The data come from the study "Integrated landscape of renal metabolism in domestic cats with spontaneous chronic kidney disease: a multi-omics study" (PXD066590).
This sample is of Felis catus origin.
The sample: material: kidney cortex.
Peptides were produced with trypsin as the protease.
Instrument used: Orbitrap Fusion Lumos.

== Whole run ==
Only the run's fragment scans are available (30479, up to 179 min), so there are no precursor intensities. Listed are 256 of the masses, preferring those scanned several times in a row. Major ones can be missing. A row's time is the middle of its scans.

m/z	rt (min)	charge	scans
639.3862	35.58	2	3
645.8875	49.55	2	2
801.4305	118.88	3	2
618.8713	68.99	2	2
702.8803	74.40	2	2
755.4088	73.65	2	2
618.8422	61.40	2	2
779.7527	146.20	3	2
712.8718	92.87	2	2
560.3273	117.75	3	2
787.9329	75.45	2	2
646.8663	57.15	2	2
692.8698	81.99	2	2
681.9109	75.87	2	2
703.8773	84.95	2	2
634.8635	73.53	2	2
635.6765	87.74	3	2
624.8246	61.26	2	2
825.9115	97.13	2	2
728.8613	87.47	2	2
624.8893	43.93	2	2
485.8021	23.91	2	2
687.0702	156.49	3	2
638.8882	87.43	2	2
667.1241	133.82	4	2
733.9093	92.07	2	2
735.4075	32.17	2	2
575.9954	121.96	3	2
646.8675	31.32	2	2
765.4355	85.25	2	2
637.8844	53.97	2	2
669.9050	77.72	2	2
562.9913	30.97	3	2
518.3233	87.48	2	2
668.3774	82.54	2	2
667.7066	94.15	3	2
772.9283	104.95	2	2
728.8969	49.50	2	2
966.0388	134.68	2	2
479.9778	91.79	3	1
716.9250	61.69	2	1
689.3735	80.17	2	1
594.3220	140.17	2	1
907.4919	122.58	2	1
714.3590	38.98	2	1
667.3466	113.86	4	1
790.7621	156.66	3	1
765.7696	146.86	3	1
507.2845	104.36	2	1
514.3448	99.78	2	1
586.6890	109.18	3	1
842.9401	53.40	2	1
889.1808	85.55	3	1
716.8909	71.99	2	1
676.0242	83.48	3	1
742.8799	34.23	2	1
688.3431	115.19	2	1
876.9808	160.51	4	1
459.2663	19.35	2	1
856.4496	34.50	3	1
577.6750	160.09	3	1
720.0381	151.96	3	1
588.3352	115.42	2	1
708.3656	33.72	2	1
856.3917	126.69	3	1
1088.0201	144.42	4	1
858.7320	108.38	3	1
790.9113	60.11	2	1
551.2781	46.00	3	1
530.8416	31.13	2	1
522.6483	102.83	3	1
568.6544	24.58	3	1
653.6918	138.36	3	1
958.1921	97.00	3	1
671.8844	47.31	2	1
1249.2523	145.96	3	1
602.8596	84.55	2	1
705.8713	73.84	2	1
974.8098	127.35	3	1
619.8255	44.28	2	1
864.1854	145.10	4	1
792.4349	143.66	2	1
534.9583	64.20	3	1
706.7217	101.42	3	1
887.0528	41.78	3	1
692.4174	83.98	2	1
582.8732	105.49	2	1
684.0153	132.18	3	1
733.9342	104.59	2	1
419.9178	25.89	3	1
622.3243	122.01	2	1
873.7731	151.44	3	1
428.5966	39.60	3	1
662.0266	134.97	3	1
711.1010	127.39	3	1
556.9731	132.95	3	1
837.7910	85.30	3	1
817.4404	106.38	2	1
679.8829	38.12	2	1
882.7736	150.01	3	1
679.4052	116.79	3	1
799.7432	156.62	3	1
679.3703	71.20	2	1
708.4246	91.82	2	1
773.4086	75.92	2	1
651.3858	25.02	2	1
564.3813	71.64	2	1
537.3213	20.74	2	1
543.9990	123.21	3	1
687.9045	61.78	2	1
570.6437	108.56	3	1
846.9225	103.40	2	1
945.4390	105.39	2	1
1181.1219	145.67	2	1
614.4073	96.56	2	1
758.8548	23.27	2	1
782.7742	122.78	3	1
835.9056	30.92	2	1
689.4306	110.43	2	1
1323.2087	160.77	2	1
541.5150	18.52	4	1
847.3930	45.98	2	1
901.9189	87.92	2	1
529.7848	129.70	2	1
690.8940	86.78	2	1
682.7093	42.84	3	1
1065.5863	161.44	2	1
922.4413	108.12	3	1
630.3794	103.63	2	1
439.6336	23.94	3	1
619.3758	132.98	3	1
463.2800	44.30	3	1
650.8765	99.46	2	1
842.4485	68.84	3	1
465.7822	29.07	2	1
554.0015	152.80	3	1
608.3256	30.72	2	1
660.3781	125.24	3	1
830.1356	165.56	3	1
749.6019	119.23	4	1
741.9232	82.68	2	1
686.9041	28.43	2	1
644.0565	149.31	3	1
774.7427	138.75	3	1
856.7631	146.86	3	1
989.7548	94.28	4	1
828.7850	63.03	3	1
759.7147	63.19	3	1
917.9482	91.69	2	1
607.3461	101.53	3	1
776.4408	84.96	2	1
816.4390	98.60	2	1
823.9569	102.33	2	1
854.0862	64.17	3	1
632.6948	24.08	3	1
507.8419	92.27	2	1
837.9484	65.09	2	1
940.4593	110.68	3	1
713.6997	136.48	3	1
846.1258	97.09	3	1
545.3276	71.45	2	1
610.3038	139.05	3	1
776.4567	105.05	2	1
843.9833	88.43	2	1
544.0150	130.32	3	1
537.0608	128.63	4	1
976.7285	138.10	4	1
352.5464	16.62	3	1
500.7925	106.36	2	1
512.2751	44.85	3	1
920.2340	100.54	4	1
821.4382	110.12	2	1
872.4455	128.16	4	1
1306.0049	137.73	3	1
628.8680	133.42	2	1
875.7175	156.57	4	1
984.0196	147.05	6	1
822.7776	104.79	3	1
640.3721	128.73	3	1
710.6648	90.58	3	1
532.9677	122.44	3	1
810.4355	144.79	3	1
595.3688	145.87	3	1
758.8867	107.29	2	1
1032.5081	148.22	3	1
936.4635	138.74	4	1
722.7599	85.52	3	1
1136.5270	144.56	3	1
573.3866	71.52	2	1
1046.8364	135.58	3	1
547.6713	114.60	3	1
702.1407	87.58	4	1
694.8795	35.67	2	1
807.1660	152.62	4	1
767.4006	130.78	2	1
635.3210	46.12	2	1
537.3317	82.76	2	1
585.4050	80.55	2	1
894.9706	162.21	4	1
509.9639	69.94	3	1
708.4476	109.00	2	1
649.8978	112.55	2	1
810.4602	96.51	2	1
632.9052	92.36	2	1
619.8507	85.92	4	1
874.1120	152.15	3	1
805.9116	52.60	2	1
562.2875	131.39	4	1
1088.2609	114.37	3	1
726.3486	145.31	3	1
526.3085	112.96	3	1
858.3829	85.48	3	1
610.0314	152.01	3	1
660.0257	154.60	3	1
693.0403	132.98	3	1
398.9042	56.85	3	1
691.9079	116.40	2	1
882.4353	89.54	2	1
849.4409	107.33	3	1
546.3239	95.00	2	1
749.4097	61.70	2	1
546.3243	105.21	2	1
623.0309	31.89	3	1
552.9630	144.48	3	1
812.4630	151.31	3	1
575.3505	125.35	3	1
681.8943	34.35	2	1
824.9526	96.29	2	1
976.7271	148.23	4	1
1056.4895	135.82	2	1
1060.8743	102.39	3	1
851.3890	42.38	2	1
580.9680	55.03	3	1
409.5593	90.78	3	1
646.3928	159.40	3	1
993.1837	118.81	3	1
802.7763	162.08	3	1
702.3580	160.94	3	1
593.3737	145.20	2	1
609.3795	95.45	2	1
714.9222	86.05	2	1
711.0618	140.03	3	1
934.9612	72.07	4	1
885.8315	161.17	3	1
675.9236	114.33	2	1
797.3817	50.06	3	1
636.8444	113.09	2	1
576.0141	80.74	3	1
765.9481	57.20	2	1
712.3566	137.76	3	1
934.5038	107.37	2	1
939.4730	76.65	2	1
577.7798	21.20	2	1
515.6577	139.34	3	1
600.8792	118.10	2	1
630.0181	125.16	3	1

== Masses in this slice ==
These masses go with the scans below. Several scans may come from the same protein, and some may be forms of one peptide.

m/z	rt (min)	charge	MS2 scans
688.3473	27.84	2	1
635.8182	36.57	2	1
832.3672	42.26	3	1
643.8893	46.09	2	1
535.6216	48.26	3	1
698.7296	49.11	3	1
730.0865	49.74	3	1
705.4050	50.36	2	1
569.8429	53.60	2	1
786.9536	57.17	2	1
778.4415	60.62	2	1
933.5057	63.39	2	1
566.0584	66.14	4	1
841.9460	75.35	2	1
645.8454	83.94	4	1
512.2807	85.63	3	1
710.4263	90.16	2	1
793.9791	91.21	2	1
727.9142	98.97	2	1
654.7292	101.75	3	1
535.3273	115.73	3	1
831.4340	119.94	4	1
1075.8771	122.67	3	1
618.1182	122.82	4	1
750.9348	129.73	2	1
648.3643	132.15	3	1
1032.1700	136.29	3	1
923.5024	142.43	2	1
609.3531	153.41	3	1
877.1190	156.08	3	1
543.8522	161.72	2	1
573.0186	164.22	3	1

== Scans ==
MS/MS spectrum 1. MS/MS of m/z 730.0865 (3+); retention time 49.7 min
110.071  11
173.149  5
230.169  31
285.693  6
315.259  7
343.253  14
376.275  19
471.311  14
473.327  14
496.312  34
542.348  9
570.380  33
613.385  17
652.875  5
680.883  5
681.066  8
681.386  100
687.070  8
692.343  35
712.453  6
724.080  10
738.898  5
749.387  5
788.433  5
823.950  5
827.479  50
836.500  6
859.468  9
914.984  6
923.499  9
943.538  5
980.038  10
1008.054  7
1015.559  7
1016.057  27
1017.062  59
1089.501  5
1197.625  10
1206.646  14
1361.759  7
Peak identities: y4^2 (496.312), y7^2 (652.875), y8 (1361.759), y8^2 (681.386), y9^2 (738.898), y10^2 (788.433), y11^2 (823.950), y12^2 (859.468), y13^2 (923.499), b1 (343.253), b2 (471.311), b3 (542.348), b4 (613.385), b5 (712.453), b6 (827.479), b10 (1197.625), y13-17^2 (914.984), a1 (315.259), parent-18^3 (724.080), whole tag (230.169)
Putative IDs: {"(tmt)-LQAAVDGPTDK(tmt)K(tmt)EE": "almost certain, 99%"}

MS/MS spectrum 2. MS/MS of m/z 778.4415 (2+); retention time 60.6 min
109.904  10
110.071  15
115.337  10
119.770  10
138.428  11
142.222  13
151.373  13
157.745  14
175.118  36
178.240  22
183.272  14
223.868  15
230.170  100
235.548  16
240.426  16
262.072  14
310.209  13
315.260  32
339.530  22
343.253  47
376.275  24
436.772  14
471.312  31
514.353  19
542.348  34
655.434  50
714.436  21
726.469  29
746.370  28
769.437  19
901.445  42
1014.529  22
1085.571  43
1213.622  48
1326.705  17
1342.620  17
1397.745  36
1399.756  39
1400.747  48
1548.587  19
Peak identities: y1 (175.118), y9 (901.445), y10 (1014.529), y11 (1085.571), y12 (1213.622), b1 (343.253), b2 (471.312), b3 (542.348), b4 (655.434), b5 (726.469), a1 (315.260), a3 (514.353), parent-18^2 (769.437), whole tag (230.170)
Putative IDs: {"(tmt)-LQALANEQAAAAR": "almost certain, 99%"}

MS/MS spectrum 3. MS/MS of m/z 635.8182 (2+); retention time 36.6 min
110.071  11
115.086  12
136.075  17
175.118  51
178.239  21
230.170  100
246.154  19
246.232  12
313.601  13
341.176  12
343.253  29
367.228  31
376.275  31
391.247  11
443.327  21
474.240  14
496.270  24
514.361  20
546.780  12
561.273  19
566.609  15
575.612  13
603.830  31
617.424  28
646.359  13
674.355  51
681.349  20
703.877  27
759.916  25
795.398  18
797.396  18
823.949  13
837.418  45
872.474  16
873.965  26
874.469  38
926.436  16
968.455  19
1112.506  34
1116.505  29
Peak identities: y1 (175.118), y6 (797.396), y7 (926.436), b2 (474.240), b3 (561.273), b4 (674.355), b5 (837.418), b6 (968.455), a4 (646.359), imm Y (136.075), whole tag (230.170)
Putative IDs: {"(tmt)-DESIYMQR": "almost certain, 99%"}

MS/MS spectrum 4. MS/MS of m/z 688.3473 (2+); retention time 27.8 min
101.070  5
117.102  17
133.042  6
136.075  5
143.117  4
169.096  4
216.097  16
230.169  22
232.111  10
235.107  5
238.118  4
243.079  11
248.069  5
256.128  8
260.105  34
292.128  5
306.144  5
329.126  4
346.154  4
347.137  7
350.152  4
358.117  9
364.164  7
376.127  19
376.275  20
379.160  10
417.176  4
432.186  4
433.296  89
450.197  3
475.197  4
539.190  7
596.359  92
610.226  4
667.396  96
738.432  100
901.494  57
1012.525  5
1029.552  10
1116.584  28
Peak identities: y1 (376.275), y2 (433.296), y3 (596.359), y4 (667.396), y5 (738.432), y6 (901.494), y7 (1029.552), y8 (1116.584), b2 (260.105), b3 (347.137), b4 (475.197), y7-17 (1012.525), b3-18 (329.126), a2 (232.111), int. SQ (216.097), int. YA (235.107), int. C(cam)S (248.069), int. QY (292.128), int. YAA (306.144), int. C(cam)SQ-18 (358.117), int. C(cam)SQ (376.127), int. SQY (379.160), int. SQYA (450.197), int. C(cam)SQY (539.190), imm Q (101.070), imm C(cam) (133.042), imm Y (136.075), whole tag (230.169)
Putative IDs: {"VC(cam)SQYAAYGK(tmt)": "almost certain, 99%"}

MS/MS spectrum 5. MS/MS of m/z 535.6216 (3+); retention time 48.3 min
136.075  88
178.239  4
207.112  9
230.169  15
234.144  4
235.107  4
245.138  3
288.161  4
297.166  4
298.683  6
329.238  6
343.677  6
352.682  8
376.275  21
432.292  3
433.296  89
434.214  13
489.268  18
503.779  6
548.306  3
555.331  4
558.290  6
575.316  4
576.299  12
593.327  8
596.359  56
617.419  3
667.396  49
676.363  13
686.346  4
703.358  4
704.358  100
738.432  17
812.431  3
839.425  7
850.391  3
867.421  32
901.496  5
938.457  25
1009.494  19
Against scan 4, this peptide measures about 229.16 Da heavier. The peaks in common include that scan's y1, y2, y3, y4, y5 and y6. Moved by the same mass: scan 4's b2 to 489.268, b3 to 576.299, b4 to 704.358.
Peak identities: y1 (376.275), y2 (433.296), y3 (596.359), y3^2 (298.683), y4 (667.396), y5 (738.432), y6 (901.496), b1 (329.238), b2 (489.268), b3 (576.299), b4 (704.358), b5 (867.421), b6 (938.457), b7 (1009.494), b3-18 (558.290), b4-18 (686.346), b5-17 (850.391), a3 (548.306), a4 (676.363), a5 (839.425), int. YA-28 (207.112), int. YA (235.107), imm Y (136.075), whole tag (230.169)
Putative IDs: {"(tmt)-VC(cam)SQYAAYGK(tmt)": "almost certain, 99%"}

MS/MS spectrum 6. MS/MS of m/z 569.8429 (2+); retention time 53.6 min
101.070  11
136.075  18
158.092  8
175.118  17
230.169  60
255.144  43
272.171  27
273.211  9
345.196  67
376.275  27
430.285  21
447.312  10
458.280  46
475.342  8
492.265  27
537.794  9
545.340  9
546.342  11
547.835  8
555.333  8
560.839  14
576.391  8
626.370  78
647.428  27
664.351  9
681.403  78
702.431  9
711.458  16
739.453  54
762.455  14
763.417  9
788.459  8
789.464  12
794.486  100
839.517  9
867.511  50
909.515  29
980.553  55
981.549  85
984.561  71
Peak identities: y1 (175.118), y2 (272.171), y6 (681.403), y7 (794.486), b1 (345.196), b2 (458.280), b3 (555.333), b4 (626.370), b5 (739.453), b6 (867.511), y1-17 (158.092), y2-17 (255.144), a2 (430.285), a5 (711.458), a6 (839.517), parent-18^2 (560.839), imm Q (101.070), whole tag (230.169)
Putative IDs: {"(tmt)-DLPAIQPR": "almost certain, 99%"}

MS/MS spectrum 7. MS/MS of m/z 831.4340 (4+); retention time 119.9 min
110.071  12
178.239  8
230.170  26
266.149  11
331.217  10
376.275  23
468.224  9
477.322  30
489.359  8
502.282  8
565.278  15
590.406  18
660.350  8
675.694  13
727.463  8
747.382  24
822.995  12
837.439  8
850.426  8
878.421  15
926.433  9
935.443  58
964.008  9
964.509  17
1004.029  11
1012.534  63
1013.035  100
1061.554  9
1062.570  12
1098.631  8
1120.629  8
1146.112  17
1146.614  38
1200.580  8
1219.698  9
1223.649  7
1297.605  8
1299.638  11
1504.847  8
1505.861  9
Peak identities: y1 (376.275), y2 (477.322), y3 (590.406), y4 (727.463), y7 (1098.631), y14^2 (964.008), y15^2 (1012.534), y18^2 (1146.112), b3 (502.282), b5 (660.350), b6 (747.382), b7 (878.421), b8 (935.443), b11 (1200.580), y15-17^2 (1004.029), a7 (850.426), int. PPA (266.149), imm H (110.071), whole tag (230.170), y14^2 iso1 (964.509), y15^2 iso1 (1013.035), y18^2 iso1 (1146.614)
Putative IDs: {"(tmt)-SGQTGSMGPPAVPPSFRPEDELEHLTK(tmt)": "almost certain, 99%"}

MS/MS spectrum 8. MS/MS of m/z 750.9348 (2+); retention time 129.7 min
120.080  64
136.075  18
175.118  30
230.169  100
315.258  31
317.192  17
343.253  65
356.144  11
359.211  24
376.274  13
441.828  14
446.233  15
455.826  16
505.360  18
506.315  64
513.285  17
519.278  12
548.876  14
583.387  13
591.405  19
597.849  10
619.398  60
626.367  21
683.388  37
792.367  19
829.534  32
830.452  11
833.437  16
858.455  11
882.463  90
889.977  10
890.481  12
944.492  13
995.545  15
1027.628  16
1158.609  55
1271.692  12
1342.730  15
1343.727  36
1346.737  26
Peak identities: y1 (175.118), y3 (317.192), y4 (446.233), y8 (882.463), y9 (995.545), y10 (1158.609), b1 (343.253), b2 (506.315), b3 (619.398), b5 (829.534), a1 (315.258), a3 (591.405), int. PEE (356.144), imm Y (136.075), whole tag (230.169)
Putative IDs: {"(tmt)-IYIPLPEEAAR": "almost certain, 99%"}

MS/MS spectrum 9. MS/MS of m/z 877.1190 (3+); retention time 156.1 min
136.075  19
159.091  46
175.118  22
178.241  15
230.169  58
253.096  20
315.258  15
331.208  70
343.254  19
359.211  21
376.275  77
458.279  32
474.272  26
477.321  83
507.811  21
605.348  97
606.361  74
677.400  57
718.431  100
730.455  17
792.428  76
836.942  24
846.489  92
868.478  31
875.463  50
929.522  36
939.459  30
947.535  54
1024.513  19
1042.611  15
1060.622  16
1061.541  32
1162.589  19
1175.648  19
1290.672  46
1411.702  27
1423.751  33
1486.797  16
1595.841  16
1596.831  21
Peak identities: y1 (376.275), y2 (477.321), y3 (606.361), y4 (677.400), y5 (792.428), y6 (939.459), b1 (359.211), b2 (458.279), b3 (605.348), b4 (718.431), b5 (846.489), b6 (947.535), b7 (1060.622), b8 (1175.648), b9 (1290.672), y6-64 (875.463), y7-64 (1061.541), y8-64 (1162.589), b6-18 (929.522), b7-18 (1042.611), b11-18 (1486.797), imm W (159.091), whole tag (230.169)
Putative IDs: {"(tmt)-EVFIQTLDDLTWM(ox)DAETK(tmt)": "almost certain, 99%"}

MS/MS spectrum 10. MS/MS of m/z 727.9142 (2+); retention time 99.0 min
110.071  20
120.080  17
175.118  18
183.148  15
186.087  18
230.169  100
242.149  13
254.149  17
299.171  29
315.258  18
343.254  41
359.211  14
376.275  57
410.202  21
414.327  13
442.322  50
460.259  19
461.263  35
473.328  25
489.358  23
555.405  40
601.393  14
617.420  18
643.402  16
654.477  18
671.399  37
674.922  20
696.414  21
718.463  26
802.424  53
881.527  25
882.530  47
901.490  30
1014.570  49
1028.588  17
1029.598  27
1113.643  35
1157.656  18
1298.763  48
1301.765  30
Peak identities: -
Putative IDs: no peptide assigned

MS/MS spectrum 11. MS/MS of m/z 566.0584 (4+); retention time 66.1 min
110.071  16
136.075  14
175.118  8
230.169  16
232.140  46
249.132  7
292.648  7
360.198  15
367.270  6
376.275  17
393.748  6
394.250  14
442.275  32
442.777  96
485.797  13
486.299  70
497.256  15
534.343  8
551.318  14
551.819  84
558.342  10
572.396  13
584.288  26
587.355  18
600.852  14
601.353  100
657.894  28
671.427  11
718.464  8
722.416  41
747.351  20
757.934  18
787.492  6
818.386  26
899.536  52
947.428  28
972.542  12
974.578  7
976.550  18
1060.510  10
Peak identities: y1 (175.118), y3 (360.198), y4 (497.256), y4^2 (249.132), y5 (584.288), y5^2 (292.648), y6 (747.351), y7 (818.386), y8 (947.428), y9 (1060.510), b5^2 (486.299), b6^2 (551.819), b7^2 (601.353), b8^2 (657.894), b9^2 (722.416), b10^2 (757.934), imm H (110.071), imm Y (136.075), whole tag (230.169)
Putative IDs: {"(tmt)-TK(tmt)PADMVIEAYSHGQR": "almost certain, 98%"}

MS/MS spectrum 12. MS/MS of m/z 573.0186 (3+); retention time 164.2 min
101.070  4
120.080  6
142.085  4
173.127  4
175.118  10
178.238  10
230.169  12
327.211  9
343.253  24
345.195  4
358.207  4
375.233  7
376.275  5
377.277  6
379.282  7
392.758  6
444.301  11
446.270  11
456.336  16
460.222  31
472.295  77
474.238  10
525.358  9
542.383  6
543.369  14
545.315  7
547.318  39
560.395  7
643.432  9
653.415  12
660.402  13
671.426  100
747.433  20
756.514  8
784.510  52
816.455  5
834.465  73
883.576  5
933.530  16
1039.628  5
Peak identities: y1 (175.118), y3 (375.233), y4 (446.270), y5 (547.318), y6 (660.402), y7 (747.433), y8 (834.465), y9 (933.530), b1 (343.253), b2 (456.336), b3 (543.369), b4 (671.426), b5 (784.510), b6 (883.576), y3-17 (358.207), y8-18 (816.455), b3-18 (525.358), b4-18 (653.415), b8-18 (1039.628), a4 (643.432), a5 (756.514), imm Q (101.070), whole tag (230.169)
Putative IDs: {"(tmt)-LISQIVSSITASLR": "almost certain, 99%"}

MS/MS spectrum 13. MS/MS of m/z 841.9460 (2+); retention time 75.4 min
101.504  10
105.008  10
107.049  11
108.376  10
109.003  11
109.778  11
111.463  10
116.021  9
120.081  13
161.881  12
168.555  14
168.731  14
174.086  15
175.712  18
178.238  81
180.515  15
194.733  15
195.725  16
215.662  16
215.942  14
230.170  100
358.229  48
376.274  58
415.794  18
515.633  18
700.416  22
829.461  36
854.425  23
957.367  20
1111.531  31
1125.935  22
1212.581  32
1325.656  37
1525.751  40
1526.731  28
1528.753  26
Peak identities: y1 (376.274), y5 (854.425), y7 (1111.531), y8 (1212.581), y9 (1325.656), b1 (358.229), b4 (700.416), b5 (829.461), whole tag (230.170)
Putative IDs: {"(tmt)-QLTQEMMSEK(tmt)": "almost certain, 99%"}

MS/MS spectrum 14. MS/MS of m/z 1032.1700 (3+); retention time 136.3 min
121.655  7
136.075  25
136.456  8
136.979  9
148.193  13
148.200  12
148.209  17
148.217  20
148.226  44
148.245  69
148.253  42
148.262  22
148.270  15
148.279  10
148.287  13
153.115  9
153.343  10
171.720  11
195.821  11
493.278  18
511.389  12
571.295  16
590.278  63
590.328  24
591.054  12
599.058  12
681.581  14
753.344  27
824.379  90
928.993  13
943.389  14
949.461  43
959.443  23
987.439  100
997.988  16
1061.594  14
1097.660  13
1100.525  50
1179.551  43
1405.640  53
Peak identities: y5 (571.295), y11 (1179.551), y13 (1405.640), y18^2 (949.461), y19^2 (997.988), b4 (590.278), b5 (753.344), b6 (824.379), b7 (987.439), b8 (1100.525), a7 (959.443), int. PPGLQ (493.278), int. PPPGLQ (590.328), imm Y (136.075)
Putative IDs: {"(tmt)-GGMDYAYIPPPGLQPEPGYGYAPNQGR": "highly likely, 90%"}

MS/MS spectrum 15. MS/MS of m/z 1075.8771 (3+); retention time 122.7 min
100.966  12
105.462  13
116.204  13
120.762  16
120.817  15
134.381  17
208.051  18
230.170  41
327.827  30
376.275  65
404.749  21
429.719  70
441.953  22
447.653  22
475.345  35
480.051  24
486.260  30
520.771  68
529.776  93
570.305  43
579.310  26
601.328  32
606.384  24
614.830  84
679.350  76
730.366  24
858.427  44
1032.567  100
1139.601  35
Peak identities: y1 (376.275), y2 (475.345), y3 (606.384), y7 (1032.567), b3 (601.328), b4 (730.366), b5 (858.427), b5^2 (429.719), b6^2 (486.260), b7^2 (529.776), b8^2 (579.310), b9^2 (614.830), b10^2 (679.350), b7-18^2 (520.771), b8-18 (1139.601), b8-18^2 (570.305), whole tag (230.170)
Putative IDs: {"(tmt)-AYHEQLSVAEITNAC(cam)FEPSNQMVK(tmt) at M+1": "highly likely, 95%"}

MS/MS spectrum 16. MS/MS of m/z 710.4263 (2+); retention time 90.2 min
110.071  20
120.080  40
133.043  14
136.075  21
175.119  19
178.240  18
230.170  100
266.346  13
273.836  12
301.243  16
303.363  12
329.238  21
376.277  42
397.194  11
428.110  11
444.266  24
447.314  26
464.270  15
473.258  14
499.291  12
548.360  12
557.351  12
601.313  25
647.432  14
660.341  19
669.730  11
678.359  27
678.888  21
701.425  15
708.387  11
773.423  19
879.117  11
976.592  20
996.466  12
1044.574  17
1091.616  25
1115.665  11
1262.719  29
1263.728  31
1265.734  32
Peak identities: y1 (376.277), y2 (447.314), y4 (647.432), y7 (976.592), y8 (1091.616), b1 (329.238), b2 (444.266), b4 (660.341), b5 (773.423), b8 (1044.574), a1 (301.243), parent-18^2 (701.425), whole tag (230.170)
Putative IDs: {"(tmt)-VDSEILSAK(tmt)": "almost certain, 99%"}

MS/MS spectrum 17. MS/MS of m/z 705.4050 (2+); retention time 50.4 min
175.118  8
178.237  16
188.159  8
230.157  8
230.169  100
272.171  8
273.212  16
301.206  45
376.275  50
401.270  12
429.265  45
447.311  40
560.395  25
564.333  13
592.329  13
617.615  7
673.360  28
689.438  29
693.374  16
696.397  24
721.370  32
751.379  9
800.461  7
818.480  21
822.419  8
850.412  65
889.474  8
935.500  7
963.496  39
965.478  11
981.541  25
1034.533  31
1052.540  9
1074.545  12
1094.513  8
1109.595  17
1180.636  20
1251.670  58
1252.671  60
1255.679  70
Peak identities: y1 (376.275), y2 (447.311), y3 (560.395), y4 (689.438), y5 (818.480), y6 (981.541), y7 (1109.595), b1 (301.206), b2 (429.265), b3 (592.329), b4 (721.370), b5 (850.412), b6 (963.496), b7 (1034.533), a1 (273.212), a2 (401.270), a3 (564.333), a4 (693.374), a5 (822.419), a6 (935.500), parent-18^2 (696.397), whole tag (230.169)
Putative IDs: {"(tmt)-AQYEELAK(tmt)": "almost certain, 99%"}

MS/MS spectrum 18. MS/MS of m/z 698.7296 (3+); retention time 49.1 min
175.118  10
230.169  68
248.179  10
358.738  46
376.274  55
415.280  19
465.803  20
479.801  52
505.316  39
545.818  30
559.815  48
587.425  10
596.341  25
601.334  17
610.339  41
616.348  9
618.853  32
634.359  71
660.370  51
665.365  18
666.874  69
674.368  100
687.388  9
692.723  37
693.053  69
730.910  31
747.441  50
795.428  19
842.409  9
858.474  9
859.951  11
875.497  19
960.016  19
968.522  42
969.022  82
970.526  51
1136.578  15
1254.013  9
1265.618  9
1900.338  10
Peak identities: y1 (376.274), y2 (505.316), y3 (634.359), y4 (747.441), y5 (875.497), y7 (1136.578), y8 (1265.618), b1 (587.425), b2^2 (358.738), b3^2 (415.280), b4^2 (479.801), b5^2 (559.815), b6^2 (610.339), b7^2 (674.368), b8^2 (730.910), b9^2 (795.428), b10^2 (859.951), y3-18 (616.348), y5-17 (858.474), b6-18^2 (601.334), b7-18^2 (665.365), parent-18^3 (692.723), parent-17^3 (693.053), whole tag (230.169)
Putative IDs: {"(tmt)-K(tmt)ELEC(cam)TQLEEK(tmt)": "almost certain, 99%"}

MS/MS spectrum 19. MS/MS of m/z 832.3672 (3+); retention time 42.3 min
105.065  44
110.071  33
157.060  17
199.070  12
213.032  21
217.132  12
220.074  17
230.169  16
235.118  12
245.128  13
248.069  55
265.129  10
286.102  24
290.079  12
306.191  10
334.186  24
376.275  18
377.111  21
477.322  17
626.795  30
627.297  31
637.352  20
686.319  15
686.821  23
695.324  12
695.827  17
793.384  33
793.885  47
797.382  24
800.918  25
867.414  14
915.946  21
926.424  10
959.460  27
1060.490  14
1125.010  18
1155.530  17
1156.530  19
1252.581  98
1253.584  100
Peak identities: y1 (376.275), y2 (477.322), y3 (637.352), y4 (797.382), y5 (926.424), y8 (1155.530), y9 (1252.581), y9^2 (626.795), y10^2 (695.324), y12^2 (793.384), b2 (248.069), b3 (377.111), y10-18^2 (686.319), a2 (220.074), int. PF-28 (217.132), int. HP (235.118), int. PF (245.128), int. C(cam)E (290.079), int. PVH (334.186), imm H (110.071), whole tag (230.169), y9^2 iso1 (627.297), y10-18^2 iso1 (686.821), y10^2 iso1 (695.827), y12^2 iso1 (793.885), y8 iso1 (1156.530), y9 iso1 (1253.584)
Putative IDs: {"SC(cam)ESDSPFPVHPGTAEC(cam)C(cam)TK(tmt)": "almost certain, 99%"}

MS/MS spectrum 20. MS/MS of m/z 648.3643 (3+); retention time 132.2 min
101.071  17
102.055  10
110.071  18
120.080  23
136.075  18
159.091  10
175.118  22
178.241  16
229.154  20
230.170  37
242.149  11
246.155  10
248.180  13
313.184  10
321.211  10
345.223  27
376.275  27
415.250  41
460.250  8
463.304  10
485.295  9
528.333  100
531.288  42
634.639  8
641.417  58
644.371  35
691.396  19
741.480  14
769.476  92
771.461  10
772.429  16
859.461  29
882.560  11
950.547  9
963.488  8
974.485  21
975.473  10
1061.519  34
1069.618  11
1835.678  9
Peak identities: y1 (175.118), y2 (246.155), y3 (345.223), y4 (460.250), y5 (531.288), y6 (644.371), y7 (772.429), y8 (859.461), y9 (974.485), y10 (1061.519), b2 (415.250), b3 (528.333), b4 (641.417), b5 (769.476), b6 (882.560), a5 (741.480), int. LQ (242.149), int. QIA (313.184), imm Q (101.071), whole tag (230.170)
Putative IDs: {"(tmt)-NALLQLSDSQIADVAR": "almost certain, 99%"}

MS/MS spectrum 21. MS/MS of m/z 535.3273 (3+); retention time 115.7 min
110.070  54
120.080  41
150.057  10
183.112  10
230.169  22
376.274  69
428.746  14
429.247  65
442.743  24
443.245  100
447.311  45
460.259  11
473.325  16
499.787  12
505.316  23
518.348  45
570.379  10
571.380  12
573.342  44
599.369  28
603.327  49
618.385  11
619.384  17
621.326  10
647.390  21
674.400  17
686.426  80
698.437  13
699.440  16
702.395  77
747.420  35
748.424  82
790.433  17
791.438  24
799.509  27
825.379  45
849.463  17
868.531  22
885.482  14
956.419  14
Peak identities: y1 (376.274), y2 (447.311), y3 (518.348), y4 (647.390), b2 (460.259), b3 (573.342), b4 (686.426), b5 (799.509), b6-18 (868.531), whole tag (230.169)
Putative IDs: {"(tmt)-TELLLSAEAAK(tmt)": "almost certain, 99%"}

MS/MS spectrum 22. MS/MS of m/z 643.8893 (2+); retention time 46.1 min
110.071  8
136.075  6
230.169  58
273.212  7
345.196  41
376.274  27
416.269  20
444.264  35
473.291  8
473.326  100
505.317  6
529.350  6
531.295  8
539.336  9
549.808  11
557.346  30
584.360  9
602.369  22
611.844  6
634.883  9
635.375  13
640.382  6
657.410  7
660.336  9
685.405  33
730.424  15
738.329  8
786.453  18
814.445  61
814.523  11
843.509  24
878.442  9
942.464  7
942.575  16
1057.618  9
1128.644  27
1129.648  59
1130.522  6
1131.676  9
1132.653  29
Peak identities: y1 (376.274), y2 (473.326), y3 (602.369), y4 (730.424), y5 (843.509), y6 (942.575), b1 (345.196), b2 (444.264), b3 (557.346), b4 (685.405), b5 (814.445), y3-18 (584.360), b3-18 (539.336), a2 (416.269), a3 (529.350), a4 (657.410), a5 (786.453), parent-18^2 (634.883), parent-17^2 (635.375), whole tag (230.169)
Putative IDs: {"(tmt)-DVLQEPK(tmt)": "almost certain, 99%"}

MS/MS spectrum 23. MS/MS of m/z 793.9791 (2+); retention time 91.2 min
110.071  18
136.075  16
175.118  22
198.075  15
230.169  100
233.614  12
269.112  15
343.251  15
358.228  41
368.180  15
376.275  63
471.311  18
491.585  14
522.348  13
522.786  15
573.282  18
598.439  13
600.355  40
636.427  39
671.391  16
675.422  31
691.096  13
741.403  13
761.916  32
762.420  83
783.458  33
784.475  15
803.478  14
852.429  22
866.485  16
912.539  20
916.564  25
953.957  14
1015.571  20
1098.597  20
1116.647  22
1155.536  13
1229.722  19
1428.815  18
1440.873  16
Peak identities: y1 (376.275), y4 (675.422), y5 (803.478), y6 (916.564), y8 (1116.647), y9 (1229.722), b1 (358.228), b2 (471.311), b3 (600.355), b4 (671.391), b5 (784.475), b6 (912.539), b8 (1098.597), whole tag (230.169)
Putative IDs: {"(tmt)-QIEALQGEIK(tmt)": "almost certain, 99%"}

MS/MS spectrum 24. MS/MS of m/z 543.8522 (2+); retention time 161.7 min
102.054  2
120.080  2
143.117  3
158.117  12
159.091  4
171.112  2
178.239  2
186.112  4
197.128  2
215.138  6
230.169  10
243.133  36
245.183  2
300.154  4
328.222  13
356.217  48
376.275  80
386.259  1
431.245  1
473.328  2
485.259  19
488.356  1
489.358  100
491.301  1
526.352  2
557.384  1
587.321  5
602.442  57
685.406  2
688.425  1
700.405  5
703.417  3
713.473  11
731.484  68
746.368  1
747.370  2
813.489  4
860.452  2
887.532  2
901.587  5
Peak identities: y1 (376.275), y2 (489.358), y3 (602.442), y4 (731.484), b2 (243.133), b3 (356.217), b4 (485.259), y4-18 (713.473), a2 (215.138), a3 (328.222), imm E (102.054), whole tag (230.169)
Putative IDs: {"LEIELLK(tmt)": "highly likely, 95%"}

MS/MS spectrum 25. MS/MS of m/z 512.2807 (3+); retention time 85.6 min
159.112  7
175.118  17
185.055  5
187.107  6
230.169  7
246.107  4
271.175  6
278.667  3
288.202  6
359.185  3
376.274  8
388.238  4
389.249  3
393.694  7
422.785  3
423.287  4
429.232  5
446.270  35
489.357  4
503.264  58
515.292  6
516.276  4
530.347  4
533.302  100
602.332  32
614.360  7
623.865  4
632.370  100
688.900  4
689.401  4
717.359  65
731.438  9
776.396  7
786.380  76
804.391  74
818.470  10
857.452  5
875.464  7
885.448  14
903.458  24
Peak identities: y1 (175.118), y2 (288.202), y3 (389.249), y4 (446.270), y5 (533.302), y6 (632.370), y7 (731.438), y8 (818.470), b2 (388.238), b3 (503.264), b4 (602.332), b5 (717.359), b6 (804.391), b7 (903.458), y2-17 (271.175), y5-18 (515.292), y5-17 (516.276), y6-18 (614.360), b6-18 (786.380), b7-18 (885.448), a6 (776.396), a7 (875.464), int. SV-28 (159.112), int. SV (187.107), int. SGT (246.107), whole tag (230.169)
Putative IDs: {"(tmt)-SADVDSVVSGTLR": "almost certain, 99%"}

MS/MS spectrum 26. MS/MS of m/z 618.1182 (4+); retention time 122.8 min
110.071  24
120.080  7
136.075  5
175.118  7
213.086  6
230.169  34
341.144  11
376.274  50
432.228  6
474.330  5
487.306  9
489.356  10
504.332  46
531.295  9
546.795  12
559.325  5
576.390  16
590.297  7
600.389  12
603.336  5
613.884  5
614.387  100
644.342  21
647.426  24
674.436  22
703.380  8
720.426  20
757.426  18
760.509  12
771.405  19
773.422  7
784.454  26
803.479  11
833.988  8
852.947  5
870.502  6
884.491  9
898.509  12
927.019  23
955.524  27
Peak identities: y1 (376.274), y2 (504.332), y4 (674.436), y5 (803.479), b4 (644.342), b5 (757.426), b6 (870.502), b7^2 (614.387), b9^2 (720.426), b10^2 (784.454), b11^2 (833.988), b12^2 (898.509), b13^2 (927.019), y2-17 (487.306), y3-17 (600.389), int. PD (213.086), int. PDQ (341.144), whole tag (230.169)
Putative IDs: {"(tmt)-DAIDLIK(tmt)PDQVEGIQK(tmt)": "almost certain, 99%"}

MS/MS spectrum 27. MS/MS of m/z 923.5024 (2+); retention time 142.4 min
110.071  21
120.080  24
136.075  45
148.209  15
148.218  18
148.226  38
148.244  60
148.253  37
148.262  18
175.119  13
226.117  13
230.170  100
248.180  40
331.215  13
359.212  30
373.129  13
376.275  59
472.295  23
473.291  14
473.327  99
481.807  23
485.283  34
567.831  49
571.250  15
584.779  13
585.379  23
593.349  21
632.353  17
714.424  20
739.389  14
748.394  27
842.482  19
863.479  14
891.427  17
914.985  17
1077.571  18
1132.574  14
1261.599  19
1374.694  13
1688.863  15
Peak identities: y1 (175.119), y4 (485.283), y8 (891.427), y10 (1132.574), y11 (1261.599), y12 (1374.694), b1 (359.212), b2 (472.295), b3 (585.379), b4 (714.424), b5 (842.482), a1 (331.215), parent-17^2 (914.985), imm F (120.080), whole tag (230.170)
Putative IDs: {"(tmt)-ELLEQISGFDNVPR": "almost certain, 99%"}

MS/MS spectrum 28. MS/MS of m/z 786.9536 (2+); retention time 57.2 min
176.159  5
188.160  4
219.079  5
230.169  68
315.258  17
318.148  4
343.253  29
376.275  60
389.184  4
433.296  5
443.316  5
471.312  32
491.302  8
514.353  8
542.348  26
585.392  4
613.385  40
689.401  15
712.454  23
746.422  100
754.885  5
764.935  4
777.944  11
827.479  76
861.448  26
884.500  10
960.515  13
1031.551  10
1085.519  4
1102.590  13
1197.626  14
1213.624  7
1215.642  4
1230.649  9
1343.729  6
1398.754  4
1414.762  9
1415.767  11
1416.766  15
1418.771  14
Relative to scan 1, the neutral mass is about 615.35 Da lighter. Shared peaks include that scan's b1, b2, b3, b4, b5, b6 and b10. Shifted by that mass: that scan's y8 to 746.422 (y5 here).
Peak identities: y1 (376.275), y2 (491.302), y4 (689.401), y5 (746.422), y6 (861.448), y7 (960.515), y8 (1031.551), y9 (1102.590), y10 (1230.649), b1 (343.253), b2 (471.312), b3 (542.348), b4 (613.385), b5 (712.454), b6 (827.479), b7 (884.500), b10 (1197.626), y10-17 (1213.624), a1 (315.258), a2 (443.316), a3 (514.353), a4 (585.392), parent-18^2 (777.944), whole tag (230.169)
Putative IDs: {"(tmt)-LQAAVDGPTDK(tmt)": "almost certain, 99%"}

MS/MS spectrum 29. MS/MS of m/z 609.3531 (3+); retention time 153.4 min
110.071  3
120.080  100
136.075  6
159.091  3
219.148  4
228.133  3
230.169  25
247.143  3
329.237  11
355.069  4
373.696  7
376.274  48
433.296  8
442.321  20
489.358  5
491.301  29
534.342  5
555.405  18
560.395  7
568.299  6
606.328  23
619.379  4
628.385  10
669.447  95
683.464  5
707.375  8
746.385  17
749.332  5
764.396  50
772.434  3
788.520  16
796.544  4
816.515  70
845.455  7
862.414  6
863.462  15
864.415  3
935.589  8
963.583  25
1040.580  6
Peak identities: y1 (376.274), y2 (491.301), y3 (606.328), y4 (707.375), y5 (764.396), y6 (863.462), b1 (329.237), b2 (442.321), b3 (555.405), b4 (669.447), b5 (816.515), b6 (963.583), y5-18 (746.385), y5-18^2 (373.696), y6-18 (845.455), a5 (788.520), a6 (935.589), int. FV-28 (219.148), int. LN (228.133), int. FV (247.143), imm F (120.080), whole tag (230.169)
Putative IDs: {"(tmt)-VILNFFVGTDDK(tmt)": "almost certain, 99%"}

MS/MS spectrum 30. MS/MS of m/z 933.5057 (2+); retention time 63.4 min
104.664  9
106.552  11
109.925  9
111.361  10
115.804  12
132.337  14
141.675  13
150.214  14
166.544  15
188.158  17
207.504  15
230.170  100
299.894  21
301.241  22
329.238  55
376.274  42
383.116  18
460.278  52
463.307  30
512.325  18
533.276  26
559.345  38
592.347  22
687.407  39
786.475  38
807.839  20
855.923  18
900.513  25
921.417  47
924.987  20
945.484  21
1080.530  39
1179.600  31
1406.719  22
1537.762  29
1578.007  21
Peak identities: y1 (376.274), y2 (463.307), y3 (592.347), y8 (1080.530), y9 (1179.600), y11 (1406.719), y12 (1537.762), b1 (329.238), b2 (460.278), b3 (559.345), b4 (687.407), b5 (786.475), b6 (900.513), a1 (301.241), parent-17^2 (924.987), whole tag (230.170)
Putative IDs: {"(tmt)-VMVQVNTSGEESK(tmt)": "almost certain, 99%"}

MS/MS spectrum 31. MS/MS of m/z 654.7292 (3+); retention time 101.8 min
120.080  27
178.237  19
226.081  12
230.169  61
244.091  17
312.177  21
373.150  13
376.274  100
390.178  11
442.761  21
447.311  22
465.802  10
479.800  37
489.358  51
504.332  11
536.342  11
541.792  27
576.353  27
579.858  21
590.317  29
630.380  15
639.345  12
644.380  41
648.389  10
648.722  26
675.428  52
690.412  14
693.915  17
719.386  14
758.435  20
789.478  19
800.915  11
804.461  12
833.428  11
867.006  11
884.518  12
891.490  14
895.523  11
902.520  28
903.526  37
Peak identities: y1 (376.274), y2 (447.311), y3 (576.353), y5 (804.461), y6 (891.490), b4^2 (479.800), b5^2 (536.342), b6^2 (579.858), b7^2 (644.380), b8^2 (693.915), b9^2 (758.435), parent-18^3 (648.722), whole tag (230.169)
Putative IDs: {"(tmt)-LK(tmt)EELSEVEAK(tmt)": "almost certain, 99%"}

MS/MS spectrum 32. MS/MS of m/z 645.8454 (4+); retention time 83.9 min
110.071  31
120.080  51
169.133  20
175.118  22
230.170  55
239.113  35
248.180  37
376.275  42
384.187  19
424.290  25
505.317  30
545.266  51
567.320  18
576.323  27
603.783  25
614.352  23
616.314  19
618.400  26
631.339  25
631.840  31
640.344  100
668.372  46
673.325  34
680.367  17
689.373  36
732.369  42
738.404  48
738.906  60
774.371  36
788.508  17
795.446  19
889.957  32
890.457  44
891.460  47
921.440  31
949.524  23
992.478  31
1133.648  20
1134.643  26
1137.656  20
Peak identities: y1 (175.118), y5 (545.266), y6 (673.325), y7 (774.371), y8 (921.440), y9 (992.478), b10^2 (640.344), b12^2 (738.404), y3-17 (384.187), b10-18^2 (631.339), imm H (110.071), imm F (120.080), whole tag (230.170), b10-18^2 iso1 (631.840), b12^2 iso1 (738.906)
Putative IDs: {"(tmt)-HTPSLTVANEPVLAFTQGSPER": "highly likely, 90%"}

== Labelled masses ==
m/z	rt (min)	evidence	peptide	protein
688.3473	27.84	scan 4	VC(cam)SQYAAYGK(tmt)	Vitamin D-binding protein (A0ABI7XRM3)
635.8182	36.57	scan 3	(tmt)-DESIYMQR	MACROD1
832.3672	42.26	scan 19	SC(cam)ESDSPFPVHPGTAEC(cam)C(cam)TK(tmt)	Vitamin D-binding protein (A0ABI7XRM3)
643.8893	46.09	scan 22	(tmt)-DVLQEPK(tmt)	MME
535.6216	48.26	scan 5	(tmt)-VC(cam)SQYAAYGK(tmt)	Vitamin D-binding protein (A0ABI7XRM3)
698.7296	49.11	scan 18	(tmt)-K(tmt)ELEC(cam)TQLEEK(tmt)	EEA1
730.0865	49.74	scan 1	(tmt)-LQAAVDGPTDK(tmt)K(tmt)EE	BCAP31
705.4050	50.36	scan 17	(tmt)-AQYEELAK(tmt)	KRT18
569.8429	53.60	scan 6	(tmt)-DLPAIQPR	PLPBP
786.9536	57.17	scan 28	(tmt)-LQAAVDGPTDK(tmt)	BCAP31
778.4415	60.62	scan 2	(tmt)-LQALANEQAAAAR	KTN1
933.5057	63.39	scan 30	(tmt)-VMVQVNTSGEESK(tmt)	PLPBP
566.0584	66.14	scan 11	(tmt)-TK(tmt)PADMVIEAYSHGQR	PLPBP
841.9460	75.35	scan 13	(tmt)-QLTQEMMSEK(tmt)	KTN1
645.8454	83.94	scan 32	(tmt)-HTPSLTVANEPVLAFTQGSPER	ALDH4A1
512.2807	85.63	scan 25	(tmt)-SADVDSVVSGTLR	ALDH4A1
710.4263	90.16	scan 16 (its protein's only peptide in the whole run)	(tmt)-VDSEILSAK(tmt)	MMS19 (rests on one peptide)
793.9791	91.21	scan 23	(tmt)-QIEALQGEIK(tmt)	EEA1
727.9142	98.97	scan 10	unlabelled	-
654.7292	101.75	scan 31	(tmt)-LK(tmt)EELSEVEAK(tmt)	EEA1
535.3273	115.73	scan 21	(tmt)-TELLLSAEAAK(tmt)	EEA1
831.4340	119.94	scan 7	(tmt)-SGQTGSMGPPAVPPSFRPEDELEHLTK(tmt)	LPP
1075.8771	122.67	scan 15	(tmt)-AYHEQLSVAEITNAC(cam)FEPSNQMVK(tmt) at M+1	a variant or close relative of TUBA1B
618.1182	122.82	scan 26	(tmt)-DAIDLIK(tmt)PDQVEGIQK(tmt)	KTN1
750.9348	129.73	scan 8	(tmt)-IYIPLPEEAAR	vesicle-fusing ATPase (A0ABI7WDE1)
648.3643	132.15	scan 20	(tmt)-NALLQLSDSQIADVAR	SNRNP200
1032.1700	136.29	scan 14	(tmt)-GGMDYAYIPPPGLQPEPGYGYAPNQGR	LPP
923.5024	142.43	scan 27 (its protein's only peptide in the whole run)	(tmt)-ELLEQISGFDNVPR	LYAR (rests on one peptide)
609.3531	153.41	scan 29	(tmt)-VILNFFVGTDDK(tmt)	MME
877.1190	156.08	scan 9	(tmt)-EVFIQTLDDLTWM(ox)DAETK(tmt)	MME
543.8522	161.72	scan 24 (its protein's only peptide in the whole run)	LEIELLK(tmt)	VCAM1 (rests on one peptide)
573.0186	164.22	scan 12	(tmt)-LISQIVSSITASLR	TUBA1B

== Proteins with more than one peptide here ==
- Scans 1 and 28: 2 peptides of B-cell receptor-associated protein (BCAP31, A0ABI7VTQ7). These scans cover residues 350-363 of its 363 residues.
- Scans 2, 13 and 26: 3 peptides of Ribosome receptor lysine/proline rich domain-containing protein (KTN1, A0ABI7YLP5). These scans cover residues 250-265, 357-366 and 654-666 of its 1330 residues.
- Scans 4, 5 and 19: 2 peptides of Vitamin D-binding protein (GC, A0ABI7XRM3). These scans cover residues 95-114 and 219-228 of its 474 residues.
- Scans 6, 11 and 30: 3 peptides of Pyridoxal phosphate homeostasis protein (PLPBP, A0ABI7ZY91). These scans cover residues 99-106, 113-128 and 206-218 of its 340 residues.
- Scans 7 and 14: 2 peptides of LIM zinc-binding domain-containing protein (LPP, A0ABI8AAJ6). These scans cover residues 294-320 and 397-423 of its 637 residues.
- Scans 9, 22 and 29: 3 peptides of Neprilysin (MME, A0ABI7WS94). These scans cover residues 119-125, 198-209 and 448-465 of its 749 residues.
- Scans 12 and 15: 2 peptides of Tubulin alpha chain (TUBA1B, A0ABI7ZID7) or of its close relatives.
- Scans 18, 21, 23 and 31: 4 peptides of Early endosome antigen 1 (EEA1, A0ABI7XHW7). These scans cover residues 313-323, 376-386, 647-657 and 981-990 of its 1418 residues.
- Scans 25 and 32: 2 peptides of Multifunctional fusion protein (ALDH4A1, A0ABI7YPM2). These scans cover residues 26-47 and 326-338 of its 607 residues.